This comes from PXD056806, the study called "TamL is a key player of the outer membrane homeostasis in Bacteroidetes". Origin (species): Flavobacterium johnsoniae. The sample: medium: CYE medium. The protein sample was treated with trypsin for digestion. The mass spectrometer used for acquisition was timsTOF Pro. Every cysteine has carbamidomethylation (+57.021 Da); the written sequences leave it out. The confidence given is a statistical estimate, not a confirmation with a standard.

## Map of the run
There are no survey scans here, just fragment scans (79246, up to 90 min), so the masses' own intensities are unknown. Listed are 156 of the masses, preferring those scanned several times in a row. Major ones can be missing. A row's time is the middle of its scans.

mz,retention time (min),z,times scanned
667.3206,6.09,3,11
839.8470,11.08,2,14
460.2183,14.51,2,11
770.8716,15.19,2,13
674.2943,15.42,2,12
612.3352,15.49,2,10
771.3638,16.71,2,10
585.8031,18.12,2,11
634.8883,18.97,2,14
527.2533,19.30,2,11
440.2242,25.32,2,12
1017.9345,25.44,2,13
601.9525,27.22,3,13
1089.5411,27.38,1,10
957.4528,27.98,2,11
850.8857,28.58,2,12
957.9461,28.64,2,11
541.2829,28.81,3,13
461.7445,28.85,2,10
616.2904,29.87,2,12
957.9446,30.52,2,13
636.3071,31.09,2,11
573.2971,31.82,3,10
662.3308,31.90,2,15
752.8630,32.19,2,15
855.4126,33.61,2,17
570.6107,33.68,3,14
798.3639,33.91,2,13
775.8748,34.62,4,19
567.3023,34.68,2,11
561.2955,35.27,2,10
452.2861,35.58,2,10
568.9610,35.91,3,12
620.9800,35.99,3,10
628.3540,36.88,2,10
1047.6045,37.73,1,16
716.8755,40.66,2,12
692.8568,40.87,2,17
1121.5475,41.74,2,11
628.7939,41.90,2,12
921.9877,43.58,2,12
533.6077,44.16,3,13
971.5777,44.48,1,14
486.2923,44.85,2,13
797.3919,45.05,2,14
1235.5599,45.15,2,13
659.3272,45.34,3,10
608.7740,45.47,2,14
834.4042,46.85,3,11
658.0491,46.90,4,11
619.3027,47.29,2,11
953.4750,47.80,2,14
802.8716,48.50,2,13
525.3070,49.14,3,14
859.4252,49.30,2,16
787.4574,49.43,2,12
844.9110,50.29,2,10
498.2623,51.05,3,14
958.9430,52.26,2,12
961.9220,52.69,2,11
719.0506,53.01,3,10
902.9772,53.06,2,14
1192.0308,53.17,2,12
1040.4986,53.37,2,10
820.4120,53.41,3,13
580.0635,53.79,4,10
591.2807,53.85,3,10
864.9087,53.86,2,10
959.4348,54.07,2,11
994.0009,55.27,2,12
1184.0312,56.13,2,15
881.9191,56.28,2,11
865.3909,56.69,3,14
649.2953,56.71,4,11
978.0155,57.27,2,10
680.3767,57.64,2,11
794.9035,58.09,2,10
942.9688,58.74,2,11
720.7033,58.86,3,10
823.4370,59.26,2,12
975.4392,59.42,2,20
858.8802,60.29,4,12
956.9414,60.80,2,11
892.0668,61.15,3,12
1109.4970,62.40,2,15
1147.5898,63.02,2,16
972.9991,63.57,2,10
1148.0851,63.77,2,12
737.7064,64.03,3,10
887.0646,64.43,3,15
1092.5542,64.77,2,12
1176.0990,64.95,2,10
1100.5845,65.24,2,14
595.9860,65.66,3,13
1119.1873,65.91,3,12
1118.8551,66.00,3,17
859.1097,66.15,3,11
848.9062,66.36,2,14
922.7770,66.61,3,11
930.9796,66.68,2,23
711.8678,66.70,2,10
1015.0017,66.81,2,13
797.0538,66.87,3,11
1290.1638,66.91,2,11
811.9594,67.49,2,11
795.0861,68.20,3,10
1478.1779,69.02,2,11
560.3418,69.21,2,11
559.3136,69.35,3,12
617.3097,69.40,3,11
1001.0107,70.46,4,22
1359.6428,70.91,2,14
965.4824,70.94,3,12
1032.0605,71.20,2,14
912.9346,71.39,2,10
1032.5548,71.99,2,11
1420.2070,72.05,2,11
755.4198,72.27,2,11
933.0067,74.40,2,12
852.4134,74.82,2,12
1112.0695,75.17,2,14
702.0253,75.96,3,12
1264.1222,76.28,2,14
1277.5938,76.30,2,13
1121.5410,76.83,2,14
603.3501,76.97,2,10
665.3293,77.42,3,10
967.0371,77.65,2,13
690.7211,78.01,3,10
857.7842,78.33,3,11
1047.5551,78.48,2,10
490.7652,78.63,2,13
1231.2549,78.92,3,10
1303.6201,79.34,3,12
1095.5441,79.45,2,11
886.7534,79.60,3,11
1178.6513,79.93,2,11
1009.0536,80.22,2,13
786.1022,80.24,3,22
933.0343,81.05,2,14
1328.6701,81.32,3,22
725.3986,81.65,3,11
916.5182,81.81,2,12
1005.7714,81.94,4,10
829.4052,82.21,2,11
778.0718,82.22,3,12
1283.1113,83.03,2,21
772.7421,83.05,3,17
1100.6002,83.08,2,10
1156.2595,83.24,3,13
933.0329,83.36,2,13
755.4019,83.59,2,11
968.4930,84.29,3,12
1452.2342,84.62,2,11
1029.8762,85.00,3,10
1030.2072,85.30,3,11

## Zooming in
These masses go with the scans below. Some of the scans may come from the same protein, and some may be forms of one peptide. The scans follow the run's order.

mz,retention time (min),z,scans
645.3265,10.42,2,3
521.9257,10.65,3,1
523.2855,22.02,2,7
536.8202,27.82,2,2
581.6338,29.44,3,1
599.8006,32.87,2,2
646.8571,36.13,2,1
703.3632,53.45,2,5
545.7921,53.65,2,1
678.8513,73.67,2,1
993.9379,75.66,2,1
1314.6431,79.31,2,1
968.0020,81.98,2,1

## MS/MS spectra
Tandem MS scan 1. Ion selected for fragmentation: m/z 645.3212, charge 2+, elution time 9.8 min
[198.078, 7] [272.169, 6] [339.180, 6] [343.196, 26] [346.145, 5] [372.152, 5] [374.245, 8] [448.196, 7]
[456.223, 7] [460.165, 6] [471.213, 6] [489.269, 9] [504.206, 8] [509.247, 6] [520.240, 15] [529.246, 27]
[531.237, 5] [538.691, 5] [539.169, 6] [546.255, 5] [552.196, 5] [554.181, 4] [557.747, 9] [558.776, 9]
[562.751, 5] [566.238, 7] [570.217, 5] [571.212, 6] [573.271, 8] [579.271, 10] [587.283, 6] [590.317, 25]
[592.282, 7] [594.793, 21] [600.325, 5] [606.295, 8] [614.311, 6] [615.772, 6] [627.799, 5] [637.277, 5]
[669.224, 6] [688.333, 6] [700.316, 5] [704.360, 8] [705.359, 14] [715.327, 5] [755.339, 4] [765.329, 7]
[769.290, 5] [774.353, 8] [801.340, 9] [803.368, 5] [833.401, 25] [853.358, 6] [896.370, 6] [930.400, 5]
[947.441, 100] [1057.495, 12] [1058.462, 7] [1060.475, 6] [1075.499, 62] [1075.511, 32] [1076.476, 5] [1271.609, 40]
First choice: TIQNENTDVQK [near certain, 99%]
Protein: Methylmalonyl-CoA mutase-like protein (Fjoh_0013, A5FP20)
Peak annotations:
[198.078, 7](unassigned) [272.169, 6](unassigned) [339.180, 6](unassigned) [343.196, 26](b3) [346.145, 5](unassigned) [372.152, 5](internal QNE) [374.245, 8](y3) [448.196, 7](unassigned)
[456.223, 7](unassigned) [460.165, 6](internal ENTD) [471.213, 6](unassigned) [489.269, 9](y4) [504.206, 8](unassigned) [509.247, 6](unassigned) [520.240, 15](unassigned) [529.246, 27](y9-H2O²⁺)
[531.237, 5](unassigned) [538.691, 5](unassigned) [539.169, 6](unassigned) [546.255, 5](unassigned) [552.196, 5](unassigned) [554.181, 4](unassigned) [557.747, 9](unassigned) [558.776, 9](unassigned)
[562.751, 5](unassigned) [566.238, 7](unassigned) [570.217, 5](unassigned) [571.212, 6](unassigned) [573.271, 8](unassigned) [579.271, 10](unassigned) [587.283, 6](unassigned) [590.317, 25](y5)
[592.282, 7](unassigned) [594.793, 21](y10²⁺) [600.325, 5](unassigned) [606.295, 8](unassigned) [614.311, 6](unassigned) [615.772, 6](unassigned) [627.799, 5](unassigned) [637.277, 5](unassigned)
[669.224, 6](unassigned) [688.333, 6](unassigned) [700.316, 5](b6) [704.360, 8](y6) [705.359, 14](unassigned) [715.327, 5](unassigned) [755.339, 4](unassigned) [765.329, 7](unassigned)
[769.290, 5](unassigned) [774.353, 8](unassigned) [801.340, 9](unassigned) [803.368, 5](unassigned) [833.401, 25](y7) [853.358, 6](unassigned) [896.370, 6](unassigned) [930.400, 5](y8-NH3)
[947.441, 100](y8) [1057.495, 12](y9-H2O) [1058.462, 7](y9-NH3) [1060.475, 6](unassigned) [1075.499, 62](y9) [1075.511, 32](unassigned) [1076.476, 5](unassigned) [1271.609, 40](unassigned)

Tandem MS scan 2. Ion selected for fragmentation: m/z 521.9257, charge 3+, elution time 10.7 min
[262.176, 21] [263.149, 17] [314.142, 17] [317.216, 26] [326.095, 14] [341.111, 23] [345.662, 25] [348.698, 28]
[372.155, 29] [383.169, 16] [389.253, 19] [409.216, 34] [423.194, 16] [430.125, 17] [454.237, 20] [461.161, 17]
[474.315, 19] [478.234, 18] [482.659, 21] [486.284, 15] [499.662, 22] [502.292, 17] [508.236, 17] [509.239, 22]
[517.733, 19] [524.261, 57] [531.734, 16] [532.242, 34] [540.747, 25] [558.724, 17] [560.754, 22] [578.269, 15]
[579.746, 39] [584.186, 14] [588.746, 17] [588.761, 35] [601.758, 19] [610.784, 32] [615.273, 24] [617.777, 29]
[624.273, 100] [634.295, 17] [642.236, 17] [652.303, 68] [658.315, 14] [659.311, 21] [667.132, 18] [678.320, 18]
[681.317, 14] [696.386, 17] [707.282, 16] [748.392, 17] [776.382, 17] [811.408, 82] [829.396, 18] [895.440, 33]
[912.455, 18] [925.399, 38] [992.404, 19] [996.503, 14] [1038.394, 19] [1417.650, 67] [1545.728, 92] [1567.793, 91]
First choice: QVAQNE[Dehydrated]TDGHNALGK [toss-up, 45%]
Protein: Amino acid permease-associated region (Fjoh_2130, A5FI07), if the peptide is right
Peak annotations:
[262.176, 21](unassigned) [263.149, 17](unassigned) [314.142, 17](unassigned) [317.216, 26](y3) [326.095, 14](unassigned) [341.111, 23](unassigned) [345.662, 25](unassigned) [348.698, 28](y7²⁺)
[372.155, 29](unassigned) [383.169, 16](unassigned) [389.253, 19](unassigned) [409.216, 34](b4-H2O) [423.194, 16](unassigned) [430.125, 17](unassigned) [454.237, 20](unassigned) [461.161, 17](unassigned)
[474.315, 19](unassigned) [478.234, 18](unassigned) [482.659, 21](unassigned) [486.284, 15](unassigned) [499.662, 22](unassigned) [502.292, 17](y5) [508.236, 17](unassigned) [509.239, 22](unassigned)
[517.733, 19](unassigned) [524.261, 57](unassigned) [531.734, 16](b10²⁺) [532.242, 34](unassigned) [540.747, 25](unassigned) [558.724, 17](unassigned) [560.754, 22](y11-NH3²⁺) [578.269, 15](unassigned)
[579.746, 39](b11-H2O²⁺) [584.186, 14](unassigned) [588.746, 17](unassigned) [588.761, 35](b11²⁺) [601.758, 19](unassigned) [610.784, 32](unassigned) [615.273, 24](b12-H2O²⁺) [617.777, 29](unassigned)
[624.273, 100](b12²⁺) [634.295, 17](b6-H2O) [642.236, 17](unassigned) [652.303, 68](b6) [658.315, 14](unassigned) [659.311, 21](unassigned) [667.132, 18](unassigned) [678.320, 18](unassigned)
[681.317, 14](unassigned) [696.386, 17](y7) [707.282, 16](unassigned) [748.392, 17](unassigned) [776.382, 17](unassigned) [811.408, 82](y8) [829.396, 18](unassigned) [895.440, 33](y9-NH3)
[912.455, 18](y9) [925.399, 38](b9) [992.404, 19](unassigned) [996.503, 14](unassigned) [1038.394, 19](unassigned) [1417.650, 67](b14) [1545.728, 92](unassigned) [1567.793, 91](unassigned)

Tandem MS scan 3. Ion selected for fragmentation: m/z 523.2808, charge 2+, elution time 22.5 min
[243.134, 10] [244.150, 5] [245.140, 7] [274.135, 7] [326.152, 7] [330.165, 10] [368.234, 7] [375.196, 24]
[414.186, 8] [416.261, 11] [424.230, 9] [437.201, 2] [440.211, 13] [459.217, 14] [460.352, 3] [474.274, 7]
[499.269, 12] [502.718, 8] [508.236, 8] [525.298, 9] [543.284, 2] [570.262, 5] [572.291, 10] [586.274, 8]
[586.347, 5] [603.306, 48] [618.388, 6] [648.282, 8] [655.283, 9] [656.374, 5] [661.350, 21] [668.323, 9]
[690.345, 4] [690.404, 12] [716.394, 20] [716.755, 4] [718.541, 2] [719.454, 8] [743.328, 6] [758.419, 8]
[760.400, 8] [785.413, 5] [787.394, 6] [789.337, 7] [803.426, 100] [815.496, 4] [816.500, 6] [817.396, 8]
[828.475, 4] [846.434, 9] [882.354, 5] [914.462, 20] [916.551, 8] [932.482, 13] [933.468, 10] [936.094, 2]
First choice: LESIEVNNK [near certain, 99%]
Protein: Amino acid permease-associated region (Fjoh_2130, A5FI07)
Peak annotations:
[243.134, 10](b2) [244.150, 5](unassigned) [245.140, 7](unassigned) [274.135, 7](unassigned) [326.152, 7](unassigned) [330.165, 10](b3) [368.234, 7](unassigned) [375.196, 24](y3)
[414.186, 8](unassigned) [416.261, 11](unassigned) [424.230, 9](unassigned) [437.201, 2](unassigned) [440.211, 13](unassigned) [459.217, 14](unassigned) [460.352, 3](unassigned) [474.274, 7](y4)
[499.269, 12](unassigned) [502.718, 8](unassigned) [508.236, 8](unassigned) [525.298, 9](unassigned) [543.284, 2](unassigned) [570.262, 5](unassigned) [572.291, 10](b5) [586.274, 8](y5-NH3)
[586.347, 5](unassigned) [603.306, 48](y5) [618.388, 6](unassigned) [648.282, 8](unassigned) [655.283, 9](unassigned) [656.374, 5](unassigned) [661.350, 21](unassigned) [668.323, 9](unassigned)
[690.345, 4](unassigned) [690.404, 12](unassigned) [716.394, 20](y6) [716.755, 4](unassigned) [718.541, 2](unassigned) [719.454, 8](unassigned) [743.328, 6](unassigned) [758.419, 8](unassigned)
[760.400, 8](unassigned) [785.413, 5](b7) [787.394, 6](unassigned) [789.337, 7](unassigned) [803.426, 100](y7) [815.496, 4](unassigned) [816.500, 6](unassigned) [817.396, 8](unassigned)
[828.475, 4](unassigned) [846.434, 9](unassigned) [882.354, 5](unassigned) [914.462, 20](y8-H2O) [916.551, 8](unassigned) [932.482, 13](y8) [933.468, 10](unassigned) [936.094, 2](unassigned)

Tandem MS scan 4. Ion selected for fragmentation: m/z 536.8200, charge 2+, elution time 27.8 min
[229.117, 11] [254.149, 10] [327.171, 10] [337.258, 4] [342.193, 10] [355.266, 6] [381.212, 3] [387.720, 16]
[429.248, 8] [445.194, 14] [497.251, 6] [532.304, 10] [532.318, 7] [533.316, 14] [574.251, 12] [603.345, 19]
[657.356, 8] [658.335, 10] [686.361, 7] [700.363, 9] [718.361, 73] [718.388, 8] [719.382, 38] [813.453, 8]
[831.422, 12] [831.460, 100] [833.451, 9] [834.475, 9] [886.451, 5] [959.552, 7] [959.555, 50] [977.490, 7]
First choice: IKIDAASNLK [near certain, 99%]
Protein: protein-tyrosine-phosphatase (SAMN05444388_102574, A0A1M5JK53)
Peak annotations:
[229.117, 11](internal ID) [254.149, 10](unassigned) [327.171, 10](unassigned) [337.258, 4](b3-H2O) [342.193, 10](unassigned) [355.266, 6](b3) [381.212, 3](unassigned) [387.720, 16](unassigned)
[429.248, 8](unassigned) [445.194, 14](unassigned) [497.251, 6](unassigned) [532.304, 10](y5) [532.318, 7](unassigned) [533.316, 14](unassigned) [574.251, 12](unassigned) [603.345, 19](y6)
[657.356, 8](unassigned) [658.335, 10](unassigned) [686.361, 7](unassigned) [700.363, 9](y7-H2O) [718.361, 73](y7) [718.388, 8](unassigned) [719.382, 38](unassigned) [813.453, 8](b8)
[831.422, 12](unassigned) [831.460, 100](y8) [833.451, 9](unassigned) [834.475, 9](unassigned) [886.451, 5](unassigned) [959.552, 7](y9) [959.555, 50](unassigned) [977.490, 7](unassigned)

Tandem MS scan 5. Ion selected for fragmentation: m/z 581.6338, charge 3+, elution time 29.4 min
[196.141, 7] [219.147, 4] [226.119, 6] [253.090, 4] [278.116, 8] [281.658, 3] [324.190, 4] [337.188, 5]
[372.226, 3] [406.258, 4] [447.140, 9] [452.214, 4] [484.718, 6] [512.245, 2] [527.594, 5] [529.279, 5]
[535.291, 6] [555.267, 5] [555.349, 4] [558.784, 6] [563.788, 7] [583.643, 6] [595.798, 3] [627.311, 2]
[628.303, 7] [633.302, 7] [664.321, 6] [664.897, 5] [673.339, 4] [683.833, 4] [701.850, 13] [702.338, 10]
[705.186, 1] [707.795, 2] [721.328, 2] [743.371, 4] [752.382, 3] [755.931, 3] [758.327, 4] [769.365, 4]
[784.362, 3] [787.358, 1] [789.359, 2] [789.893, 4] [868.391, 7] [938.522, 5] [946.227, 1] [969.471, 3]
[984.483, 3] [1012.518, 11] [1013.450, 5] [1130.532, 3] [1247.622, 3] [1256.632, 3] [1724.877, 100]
First choice: QLVFENPKHDYPQK [near certain, 99%]
Protein: Hypothetical lipoprotein (Fjoh_2288, A5FHJ9)
Peak annotations:
[196.141, 7](unassigned) [219.147, 4](unassigned) [226.119, 6](unassigned) [253.090, 4](unassigned) [278.116, 8](unassigned) [281.658, 3](unassigned) [324.190, 4](b3-NH3) [337.188, 5](unassigned)
[372.226, 3](y3) [406.258, 4](unassigned) [447.140, 9](unassigned) [452.214, 4](unassigned) [484.718, 6](unassigned) [512.245, 2](unassigned) [527.594, 5](unassigned) [529.279, 5](unassigned)
[535.291, 6](y4) [555.267, 5](y9-NH3²⁺) [555.349, 4](unassigned) [558.784, 6](unassigned) [563.788, 7](y9²⁺) [583.643, 6](unassigned) [595.798, 3](b10-H2O²⁺) [627.311, 2](unassigned)
[628.303, 7](y10²⁺) [633.302, 7](unassigned) [664.321, 6](unassigned) [664.897, 5](unassigned) [673.339, 4](unassigned) [683.833, 4](unassigned) [701.850, 13](y11²⁺) [702.338, 10](unassigned)
[705.186, 1](unassigned) [707.795, 2](unassigned) [721.328, 2](unassigned) [743.371, 4](unassigned) [752.382, 3](unassigned) [755.931, 3](unassigned) [758.327, 4](unassigned) [769.365, 4](y6-H2O)
[784.362, 3](unassigned) [787.358, 1](y6) [789.359, 2](unassigned) [789.893, 4](b13-H2O²⁺) [868.391, 7](unassigned) [938.522, 5](b8-H2O) [946.227, 1](unassigned) [969.471, 3](unassigned)
[984.483, 3](unassigned) [1012.518, 11](y8) [1013.450, 5](unassigned) [1130.532, 3](unassigned) [1247.622, 3](unassigned) [1256.632, 3](unassigned) [1724.877, 100](unassigned)

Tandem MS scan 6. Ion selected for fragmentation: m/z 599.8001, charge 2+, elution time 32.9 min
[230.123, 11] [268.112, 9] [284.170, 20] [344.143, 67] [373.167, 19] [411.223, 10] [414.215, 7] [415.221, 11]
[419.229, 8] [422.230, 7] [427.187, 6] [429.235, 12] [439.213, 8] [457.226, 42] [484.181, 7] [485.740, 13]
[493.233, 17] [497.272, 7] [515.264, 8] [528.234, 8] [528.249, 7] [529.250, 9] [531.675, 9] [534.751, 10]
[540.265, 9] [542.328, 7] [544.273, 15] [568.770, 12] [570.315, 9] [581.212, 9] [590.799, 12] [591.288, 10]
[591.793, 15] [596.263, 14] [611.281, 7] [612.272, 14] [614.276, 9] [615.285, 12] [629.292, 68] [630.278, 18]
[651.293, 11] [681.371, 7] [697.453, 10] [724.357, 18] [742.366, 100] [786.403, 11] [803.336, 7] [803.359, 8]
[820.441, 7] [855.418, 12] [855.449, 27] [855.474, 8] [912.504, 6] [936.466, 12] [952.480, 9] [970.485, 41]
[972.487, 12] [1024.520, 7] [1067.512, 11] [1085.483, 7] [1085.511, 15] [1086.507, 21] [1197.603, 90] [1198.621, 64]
First choice: LDDLLTDEHK [near certain, 99%]
Protein: glutaryl-CoA dehydrogenase (ETF) (SAMN05444388_101658, A0A1M5H1K0)
Peak annotations:
[230.123, 11](unassigned) [268.112, 9](unassigned) [284.170, 20](y2) [344.143, 67](b3) [373.167, 19](unassigned) [411.223, 10](unassigned) [414.215, 7](unassigned) [415.221, 11](unassigned)
[419.229, 8](y7-H2O²⁺) [422.230, 7](unassigned) [427.187, 6](unassigned) [429.235, 12](a4) [439.213, 8](b4-H2O) [457.226, 42](b4) [484.181, 7](unassigned) [485.740, 13](y8²⁺)
[493.233, 17](unassigned) [497.272, 7](unassigned) [515.264, 8](unassigned) [528.234, 8](y4) [528.249, 7](unassigned) [529.250, 9](unassigned) [531.675, 9](unassigned) [534.751, 10](y9-NH3²⁺)
[540.265, 9](unassigned) [542.328, 7](unassigned) [544.273, 15](unassigned) [568.770, 12](unassigned) [570.315, 9](b5) [581.212, 9](unassigned) [590.799, 12](parent-H2O²⁺) [591.288, 10](parent-NH3²⁺)
[591.793, 15](unassigned) [596.263, 14](unassigned) [611.281, 7](y5-H2O) [612.272, 14](y5-NH3) [614.276, 9](unassigned) [615.285, 12](unassigned) [629.292, 68](y5) [630.278, 18](unassigned)
[651.293, 11](unassigned) [681.371, 7](unassigned) [697.453, 10](unassigned) [724.357, 18](y6-H2O) [742.366, 100](y6) [786.403, 11](b7) [803.336, 7](unassigned) [803.359, 8](unassigned)
[820.441, 7](unassigned) [855.418, 12](unassigned) [855.449, 27](y7) [855.474, 8](unassigned) [912.504, 6](unassigned) [936.466, 12](unassigned) [952.480, 9](y8-H2O) [970.485, 41](y8)
[972.487, 12](unassigned) [1024.520, 7](unassigned) [1067.512, 11](y9-H2O) [1085.483, 7](unassigned) [1085.511, 15](y9) [1086.507, 21](unassigned) [1197.603, 90](unassigned) [1198.621, 64](unassigned)

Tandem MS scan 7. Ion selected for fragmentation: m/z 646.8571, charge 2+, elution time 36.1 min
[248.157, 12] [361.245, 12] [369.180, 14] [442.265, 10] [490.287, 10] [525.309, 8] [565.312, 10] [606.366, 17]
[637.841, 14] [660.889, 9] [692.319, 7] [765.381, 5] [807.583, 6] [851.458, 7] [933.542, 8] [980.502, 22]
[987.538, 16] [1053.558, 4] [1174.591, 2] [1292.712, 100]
First choice: KLAEM[Oxidation]ITEITK [near certain, 99%]
Protein: glutaryl-CoA dehydrogenase (ETF) (SAMN05444388_101658, A0A1M5H1K0)
Peak annotations:
[248.157, 12](y2) [361.245, 12](y3) [369.180, 14](unassigned) [442.265, 10](b4) [490.287, 10](y4) [525.309, 8](unassigned) [565.312, 10](unassigned) [606.366, 17](unassigned)
[637.841, 14](unassigned) [660.889, 9](unassigned) [692.319, 7](unassigned) [765.381, 5](unassigned) [807.583, 6](unassigned) [851.458, 7](y7) [933.542, 8](unassigned) [980.502, 22](y8)
[987.538, 16](y9-CH4SO) [1053.558, 4](unassigned) [1174.591, 2](unassigned) [1292.712, 100](parent)

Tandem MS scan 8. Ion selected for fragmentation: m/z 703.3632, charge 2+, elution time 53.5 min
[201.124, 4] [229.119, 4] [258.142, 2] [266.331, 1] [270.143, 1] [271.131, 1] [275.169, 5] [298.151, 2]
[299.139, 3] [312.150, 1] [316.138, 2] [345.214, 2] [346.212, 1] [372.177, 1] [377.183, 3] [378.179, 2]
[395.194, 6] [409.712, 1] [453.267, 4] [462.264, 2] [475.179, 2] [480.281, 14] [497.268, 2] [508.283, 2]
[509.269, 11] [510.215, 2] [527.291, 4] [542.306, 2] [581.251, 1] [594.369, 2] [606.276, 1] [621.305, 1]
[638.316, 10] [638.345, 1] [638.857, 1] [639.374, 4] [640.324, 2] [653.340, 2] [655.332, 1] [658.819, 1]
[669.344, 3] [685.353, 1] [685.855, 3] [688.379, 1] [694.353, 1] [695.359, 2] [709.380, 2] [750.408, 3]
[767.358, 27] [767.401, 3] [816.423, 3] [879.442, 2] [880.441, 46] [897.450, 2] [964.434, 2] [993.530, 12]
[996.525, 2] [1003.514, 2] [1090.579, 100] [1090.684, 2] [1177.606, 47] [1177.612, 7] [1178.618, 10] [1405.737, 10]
First choice: EVSPIIEEYAQK [near certain, 99%]
Protein: glutaryl-CoA dehydrogenase (ETF) (SAMN05444388_101658, A0A1M5H1K0)
Peak annotations:
[201.124, 4](a2) [229.119, 4](b2) [258.142, 2](y2-NH3) [266.331, 1](unassigned) [270.143, 1](unassigned) [271.131, 1](unassigned) [275.169, 5](y2) [298.151, 2](unassigned)
[299.139, 3](unassigned) [312.150, 1](unassigned) [316.138, 2](unassigned) [345.214, 2](unassigned) [346.212, 1](y3) [372.177, 1](internal IEE) [377.183, 3](unassigned) [378.179, 2](unassigned)
[395.194, 6](b4-H2O) [409.712, 1](unassigned) [453.267, 4](unassigned) [462.264, 2](unassigned) [475.179, 2](unassigned) [480.281, 14](unassigned) [497.268, 2](y8²⁺) [508.283, 2](b5-H2O)
[509.269, 11](y4) [510.215, 2](unassigned) [527.291, 4](unassigned) [542.306, 2](unassigned) [581.251, 1](unassigned) [594.369, 2](unassigned) [606.276, 1](unassigned) [621.305, 1](unassigned)
[638.316, 10](y5) [638.345, 1](unassigned) [638.857, 1](unassigned) [639.374, 4](b6) [640.324, 2](unassigned) [653.340, 2](unassigned) [655.332, 1](unassigned) [658.819, 1](unassigned)
[669.344, 3](unassigned) [685.353, 1](unassigned) [685.855, 3](unassigned) [688.379, 1](unassigned) [694.353, 1](parent-H2O²⁺) [695.359, 2](unassigned) [709.380, 2](unassigned) [750.408, 3](b7-H2O)
[767.358, 27](y6) [767.401, 3](unassigned) [816.423, 3](unassigned) [879.442, 2](b8-H2O) [880.441, 46](y7) [897.450, 2](b8) [964.434, 2](unassigned) [993.530, 12](y8)
[996.525, 2](unassigned) [1003.514, 2](unassigned) [1090.579, 100](y9) [1090.684, 2](unassigned) [1177.606, 47](unassigned) [1177.612, 7](y10) [1178.618, 10](y10 M+1) [1405.737, 10](unassigned)

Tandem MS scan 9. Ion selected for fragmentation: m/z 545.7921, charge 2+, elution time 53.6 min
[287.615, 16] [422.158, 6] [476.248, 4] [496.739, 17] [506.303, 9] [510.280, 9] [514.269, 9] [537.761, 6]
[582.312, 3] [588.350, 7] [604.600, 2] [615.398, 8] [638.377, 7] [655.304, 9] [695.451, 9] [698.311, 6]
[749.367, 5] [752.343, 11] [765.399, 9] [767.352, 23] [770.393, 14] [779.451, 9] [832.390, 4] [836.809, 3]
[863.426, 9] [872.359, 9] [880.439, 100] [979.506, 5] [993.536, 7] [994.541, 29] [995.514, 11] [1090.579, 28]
Against scan 8, this peptide measures about 315.14 Da lighter. The peaks in common include scan 8's y6, y7 and y8. Shifted by that mass: scan 8's b8 to 582.312 (b5 here).
First choice: PIIEEYAQK [near certain, 98%]
Protein: glutaryl-CoA dehydrogenase (ETF) (SAMN05444388_101658, A0A1M5H1K0)
Peak annotations:
[287.615, 16](unassigned) [422.158, 6](internal EEY) [476.248, 4](unassigned) [496.739, 17](unassigned) [506.303, 9](unassigned) [510.280, 9](unassigned) [514.269, 9](unassigned) [537.761, 6](unassigned)
[582.312, 3](b5) [588.350, 7](unassigned) [604.600, 2](unassigned) [615.398, 8](unassigned) [638.377, 7](unassigned) [655.304, 9](unassigned) [695.451, 9](unassigned) [698.311, 6](unassigned)
[749.367, 5](unassigned) [752.343, 11](unassigned) [765.399, 9](unassigned) [767.352, 23](y6) [770.393, 14](unassigned) [779.451, 9](unassigned) [832.390, 4](unassigned) [836.809, 3](unassigned)
[863.426, 9](y7-NH3) [872.359, 9](unassigned) [880.439, 100](y7) [979.506, 5](unassigned) [993.536, 7](y8) [994.541, 29](unassigned) [995.514, 11](unassigned) [1090.579, 28](parent)

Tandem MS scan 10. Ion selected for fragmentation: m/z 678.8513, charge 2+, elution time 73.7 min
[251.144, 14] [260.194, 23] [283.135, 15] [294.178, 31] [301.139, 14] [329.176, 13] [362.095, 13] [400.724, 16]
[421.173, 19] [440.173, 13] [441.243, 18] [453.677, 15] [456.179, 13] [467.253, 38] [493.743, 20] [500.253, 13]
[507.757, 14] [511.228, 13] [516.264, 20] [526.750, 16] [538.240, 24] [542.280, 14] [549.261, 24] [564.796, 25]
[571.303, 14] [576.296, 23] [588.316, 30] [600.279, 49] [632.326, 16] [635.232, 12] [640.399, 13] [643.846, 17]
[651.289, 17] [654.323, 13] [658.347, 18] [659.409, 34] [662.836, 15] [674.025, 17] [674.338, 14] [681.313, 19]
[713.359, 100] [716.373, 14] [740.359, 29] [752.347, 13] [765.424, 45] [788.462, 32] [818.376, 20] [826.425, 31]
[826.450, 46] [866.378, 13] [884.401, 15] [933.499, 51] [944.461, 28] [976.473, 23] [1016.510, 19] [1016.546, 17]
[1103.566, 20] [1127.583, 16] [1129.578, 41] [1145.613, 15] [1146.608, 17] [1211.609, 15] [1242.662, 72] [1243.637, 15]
First choice: EVIANNQFFKF [very likely, 90%]
Protein: protein-tyrosine-phosphatase (SAMN05444388_102574, A0A1M5JK53)
Peak annotations:
[251.144, 14](unassigned) [260.194, 23](unassigned) [283.135, 15](unassigned) [294.178, 31](y2) [301.139, 14](unassigned) [329.176, 13](unassigned) [362.095, 13](unassigned) [400.724, 16](unassigned)
[421.173, 19](unassigned) [440.173, 13](unassigned) [441.243, 18](y3) [453.677, 15](unassigned) [456.179, 13](unassigned) [467.253, 38](unassigned) [493.743, 20](unassigned) [500.253, 13](unassigned)
[507.757, 14](unassigned) [511.228, 13](unassigned) [516.264, 20](unassigned) [526.750, 16](unassigned) [538.240, 24](unassigned) [542.280, 14](unassigned) [549.261, 24](unassigned) [564.796, 25](y9²⁺)
[571.303, 14](y4-NH3) [576.296, 23](unassigned) [588.316, 30](y4) [600.279, 49](unassigned) [632.326, 16](unassigned) [635.232, 12](unassigned) [640.399, 13](unassigned) [643.846, 17](unassigned)
[651.289, 17](unassigned) [654.323, 13](unassigned) [658.347, 18](unassigned) [659.409, 34](unassigned) [662.836, 15](unassigned) [674.025, 17](unassigned) [674.338, 14](unassigned) [681.313, 19](unassigned)
[713.359, 100](unassigned) [716.373, 14](y5) [740.359, 29](unassigned) [752.347, 13](b7-NH3) [765.424, 45](unassigned) [788.462, 32](unassigned) [818.376, 20](unassigned) [826.425, 31](unassigned)
[826.450, 46](unassigned) [866.378, 13](unassigned) [884.401, 15](unassigned) [933.499, 51](unassigned) [944.461, 28](y7) [976.473, 23](unassigned) [1016.510, 19](unassigned) [1016.546, 17](unassigned)
[1103.566, 20](unassigned) [1127.583, 16](unassigned) [1129.578, 41](unassigned) [1145.613, 15](unassigned) [1146.608, 17](unassigned) [1211.609, 15](unassigned) [1242.662, 72](unassigned) [1243.637, 15](unassigned)

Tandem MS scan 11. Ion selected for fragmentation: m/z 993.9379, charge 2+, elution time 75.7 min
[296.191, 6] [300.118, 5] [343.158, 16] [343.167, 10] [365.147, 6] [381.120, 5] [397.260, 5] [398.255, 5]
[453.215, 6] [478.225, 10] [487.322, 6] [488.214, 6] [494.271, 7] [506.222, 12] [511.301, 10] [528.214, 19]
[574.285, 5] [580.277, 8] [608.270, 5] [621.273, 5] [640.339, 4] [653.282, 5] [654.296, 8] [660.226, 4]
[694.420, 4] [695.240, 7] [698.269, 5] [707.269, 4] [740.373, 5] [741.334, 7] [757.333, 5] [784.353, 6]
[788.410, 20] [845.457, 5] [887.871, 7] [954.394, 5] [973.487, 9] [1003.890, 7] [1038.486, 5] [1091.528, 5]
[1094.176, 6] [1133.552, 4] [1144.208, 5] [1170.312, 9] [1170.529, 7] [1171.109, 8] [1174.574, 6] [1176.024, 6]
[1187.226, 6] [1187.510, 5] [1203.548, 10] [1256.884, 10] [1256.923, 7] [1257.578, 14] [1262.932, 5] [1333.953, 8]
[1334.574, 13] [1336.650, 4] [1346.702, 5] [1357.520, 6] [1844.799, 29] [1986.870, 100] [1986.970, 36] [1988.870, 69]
First choice: AAAEYFMDDWFENHLK [near certain, 99%]
Protein: protein-tyrosine-phosphatase (SAMN05444388_102574, A0A1M5JK53)
Peak annotations:
[296.191, 6](unassigned) [300.118, 5](unassigned) [343.158, 16](b4) [343.167, 10](unassigned) [365.147, 6](unassigned) [381.120, 5](unassigned) [397.260, 5](y3) [398.255, 5](unassigned)
[453.215, 6](unassigned) [478.225, 10](a5) [487.322, 6](unassigned) [488.214, 6](b5-H2O) [494.271, 7](y4-NH3) [506.222, 12](b5) [511.301, 10](y4) [528.214, 19](unassigned)
[574.285, 5](unassigned) [580.277, 8](unassigned) [608.270, 5](unassigned) [621.273, 5](unassigned) [640.339, 4](y5) [653.282, 5](b6) [654.296, 8](unassigned) [660.226, 4](unassigned)
[694.420, 4](unassigned) [695.240, 7](unassigned) [698.269, 5](unassigned) [707.269, 4](unassigned) [740.373, 5](unassigned) [741.334, 7](y11²⁺) [757.333, 5](unassigned) [784.353, 6](unassigned)
[788.410, 20](unassigned) [845.457, 5](unassigned) [887.871, 7](unassigned) [954.394, 5](unassigned) [973.487, 9](y7) [1003.890, 7](unassigned) [1038.486, 5](unassigned) [1091.528, 5](unassigned)
[1094.176, 6](unassigned) [1133.552, 4](unassigned) [1144.208, 5](unassigned) [1170.312, 9](unassigned) [1170.529, 7](unassigned) [1171.109, 8](unassigned) [1174.574, 6](unassigned) [1176.024, 6](unassigned)
[1187.226, 6](unassigned) [1187.510, 5](unassigned) [1203.548, 10](y9) [1256.884, 10](unassigned) [1256.923, 7](unassigned) [1257.578, 14](unassigned) [1262.932, 5](unassigned) [1333.953, 8](unassigned)
[1334.574, 13](y10) [1336.650, 4](unassigned) [1346.702, 5](unassigned) [1357.520, 6](unassigned) [1844.799, 29](y14) [1986.870, 100](parent) [1986.970, 36](unassigned) [1988.870, 69](unassigned)

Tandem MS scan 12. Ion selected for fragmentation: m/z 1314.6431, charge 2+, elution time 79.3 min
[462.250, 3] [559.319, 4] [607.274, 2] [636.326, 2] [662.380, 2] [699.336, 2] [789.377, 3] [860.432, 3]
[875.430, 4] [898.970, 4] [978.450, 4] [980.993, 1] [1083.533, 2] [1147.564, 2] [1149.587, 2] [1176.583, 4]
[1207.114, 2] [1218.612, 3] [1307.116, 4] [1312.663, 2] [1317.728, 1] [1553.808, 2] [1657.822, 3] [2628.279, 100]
First choice: ATMAFINNDPQIYDATSIVTSLDK [very likely, 90%]
Protein: Amino acid permease-associated region (Fjoh_2130, A5FI07)
Peak annotations:
[462.250, 3](y4) [559.319, 4](unassigned) [607.274, 2](unassigned) [636.326, 2](unassigned) [662.380, 2](y6) [699.336, 2](unassigned) [789.377, 3](unassigned) [860.432, 3](unassigned)
[875.430, 4](unassigned) [898.970, 4](unassigned) [978.450, 4](b9) [980.993, 1](unassigned) [1083.533, 2](unassigned) [1147.564, 2](unassigned) [1149.587, 2](y11) [1176.583, 4](unassigned)
[1207.114, 2](unassigned) [1218.612, 3](unassigned) [1307.116, 4](unassigned) [1312.663, 2](y12) [1317.728, 1](unassigned) [1553.808, 2](y14) [1657.822, 3](unassigned) [2628.279, 100](parent)

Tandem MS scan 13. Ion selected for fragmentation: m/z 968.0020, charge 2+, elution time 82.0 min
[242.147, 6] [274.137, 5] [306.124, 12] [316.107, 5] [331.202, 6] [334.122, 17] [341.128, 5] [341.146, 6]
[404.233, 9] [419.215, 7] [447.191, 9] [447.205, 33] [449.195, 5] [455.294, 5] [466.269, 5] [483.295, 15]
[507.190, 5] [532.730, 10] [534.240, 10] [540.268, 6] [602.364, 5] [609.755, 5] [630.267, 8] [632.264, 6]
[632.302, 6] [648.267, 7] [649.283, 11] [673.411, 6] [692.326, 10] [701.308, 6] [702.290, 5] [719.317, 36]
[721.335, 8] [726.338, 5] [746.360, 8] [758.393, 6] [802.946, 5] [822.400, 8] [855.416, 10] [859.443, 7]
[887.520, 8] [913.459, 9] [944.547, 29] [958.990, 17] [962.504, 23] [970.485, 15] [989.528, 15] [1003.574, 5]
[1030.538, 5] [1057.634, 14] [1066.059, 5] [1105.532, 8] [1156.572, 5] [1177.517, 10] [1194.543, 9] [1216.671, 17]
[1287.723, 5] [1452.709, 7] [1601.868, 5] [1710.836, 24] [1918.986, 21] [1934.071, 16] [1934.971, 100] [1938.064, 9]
First choice: M[Oxidation]WISNAPFADIAVVWAK [very likely, 90%]
Protein: glutaryl-CoA dehydrogenase (ETF) (SAMN05444388_101658, A0A1M5H1K0)
Peak annotations:
[242.147, 6](unassigned) [274.137, 5](unassigned) [306.124, 12](a2) [316.107, 5](b2-H2O) [331.202, 6](unassigned) [334.122, 17](b2) [341.128, 5](unassigned) [341.146, 6](unassigned)
[404.233, 9](y3) [419.215, 7](a3) [447.191, 9](unassigned) [447.205, 33](b3) [449.195, 5](unassigned) [455.294, 5](unassigned) [466.269, 5](unassigned) [483.295, 15](unassigned)
[507.190, 5](unassigned) [532.730, 10](unassigned) [534.240, 10](b4) [540.268, 6](unassigned) [602.364, 5](y5) [609.755, 5](unassigned) [630.267, 8](b5-H2O) [632.264, 6](unassigned)
[632.302, 6](unassigned) [648.267, 7](unassigned) [649.283, 11](unassigned) [673.411, 6](y6) [692.326, 10](unassigned) [701.308, 6](b6-H2O) [702.290, 5](b6-NH3) [719.317, 36](b6)
[721.335, 8](unassigned) [726.338, 5](unassigned) [746.360, 8](unassigned) [758.393, 6](unassigned) [802.946, 5](unassigned) [822.400, 8](unassigned) [855.416, 10](unassigned) [859.443, 7](unassigned)
[887.520, 8](unassigned) [913.459, 9](unassigned) [944.547, 29](unassigned) [958.990, 17](parent-H2O²⁺) [962.504, 23](unassigned) [970.485, 15](b9-CH4SO) [989.528, 15](unassigned) [1003.574, 5](unassigned)
[1030.538, 5](unassigned) [1057.634, 14](unassigned) [1066.059, 5](unassigned) [1105.532, 8](unassigned) [1156.572, 5](unassigned) [1177.517, 10](unassigned) [1194.543, 9](unassigned) [1216.671, 17](y11)
[1287.723, 5](y12) [1452.709, 7](unassigned) [1601.868, 5](y15) [1710.836, 24](unassigned) [1918.986, 21](unassigned) [1934.071, 16](unassigned) [1934.971, 100](unassigned) [1938.064, 9](unassigned)

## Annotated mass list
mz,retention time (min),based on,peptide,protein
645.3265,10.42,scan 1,TIQNENTDVQK,Methylmalonyl-CoA mutase-like protein (A5FP20)
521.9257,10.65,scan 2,QVAQNE[Dehydrated]TDGHNALGK (only a guess),"Amino acid permease-associated region (A5FI07), if the peptide is right"
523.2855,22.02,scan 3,LESIEVNNK,Amino acid permease-associated region (A5FI07)
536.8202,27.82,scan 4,IKIDAASNLK,protein-tyrosine-phosphatase (A0A1M5JK53)
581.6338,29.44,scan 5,QLVFENPKHDYPQK,Hypothetical lipoprotein (A5FHJ9)
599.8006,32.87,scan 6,LDDLLTDEHK,glutaryl-CoA dehydrogenase (ETF) (A0A1M5H1K0)
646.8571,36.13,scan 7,KLAEM[Oxidation]ITEITK,glutaryl-CoA dehydrogenase (ETF) (A0A1M5H1K0)
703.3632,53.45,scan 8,EVSPIIEEYAQK,glutaryl-CoA dehydrogenase (ETF) (A0A1M5H1K0)
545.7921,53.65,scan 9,PIIEEYAQK,glutaryl-CoA dehydrogenase (ETF) (A0A1M5H1K0)
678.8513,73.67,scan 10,EVIANNQFFKF,protein-tyrosine-phosphatase (A0A1M5JK53)
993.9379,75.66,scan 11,AAAEYFMDDWFENHLK,protein-tyrosine-phosphatase (A0A1M5JK53)
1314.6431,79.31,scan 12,ATMAFINNDPQIYDATSIVTSLDK,Amino acid permease-associated region (A5FI07)
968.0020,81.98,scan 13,M[Oxidation]WISNAPFADIAVVWAK,glutaryl-CoA dehydrogenase (ETF) (A0A1M5H1K0)

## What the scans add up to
- Scans 3 and 12: 2 peptides of Amino acid permease-associated region (Fjoh_2130, A5FI07). These scans cover residues 482-505 and 515-523 of its 643 residues. Scan 2 may belong here too.
- Scans 4, 10 and 11: 3 peptides of protein-tyrosine-phosphatase (SAMN05444388_102574, A0A1M5JK53). These scans cover residues 95-110 and 225-245 of its 245 residues.
- Scans 6, 7, 8, 9 and 13: 5 peptides of glutaryl-CoA dehydrogenase (ETF) (SAMN05444388_101658, A0A1M5H1K0). These scans cover residues 14-23, 36-47, 168-184 and 292-302 of its 393 residues.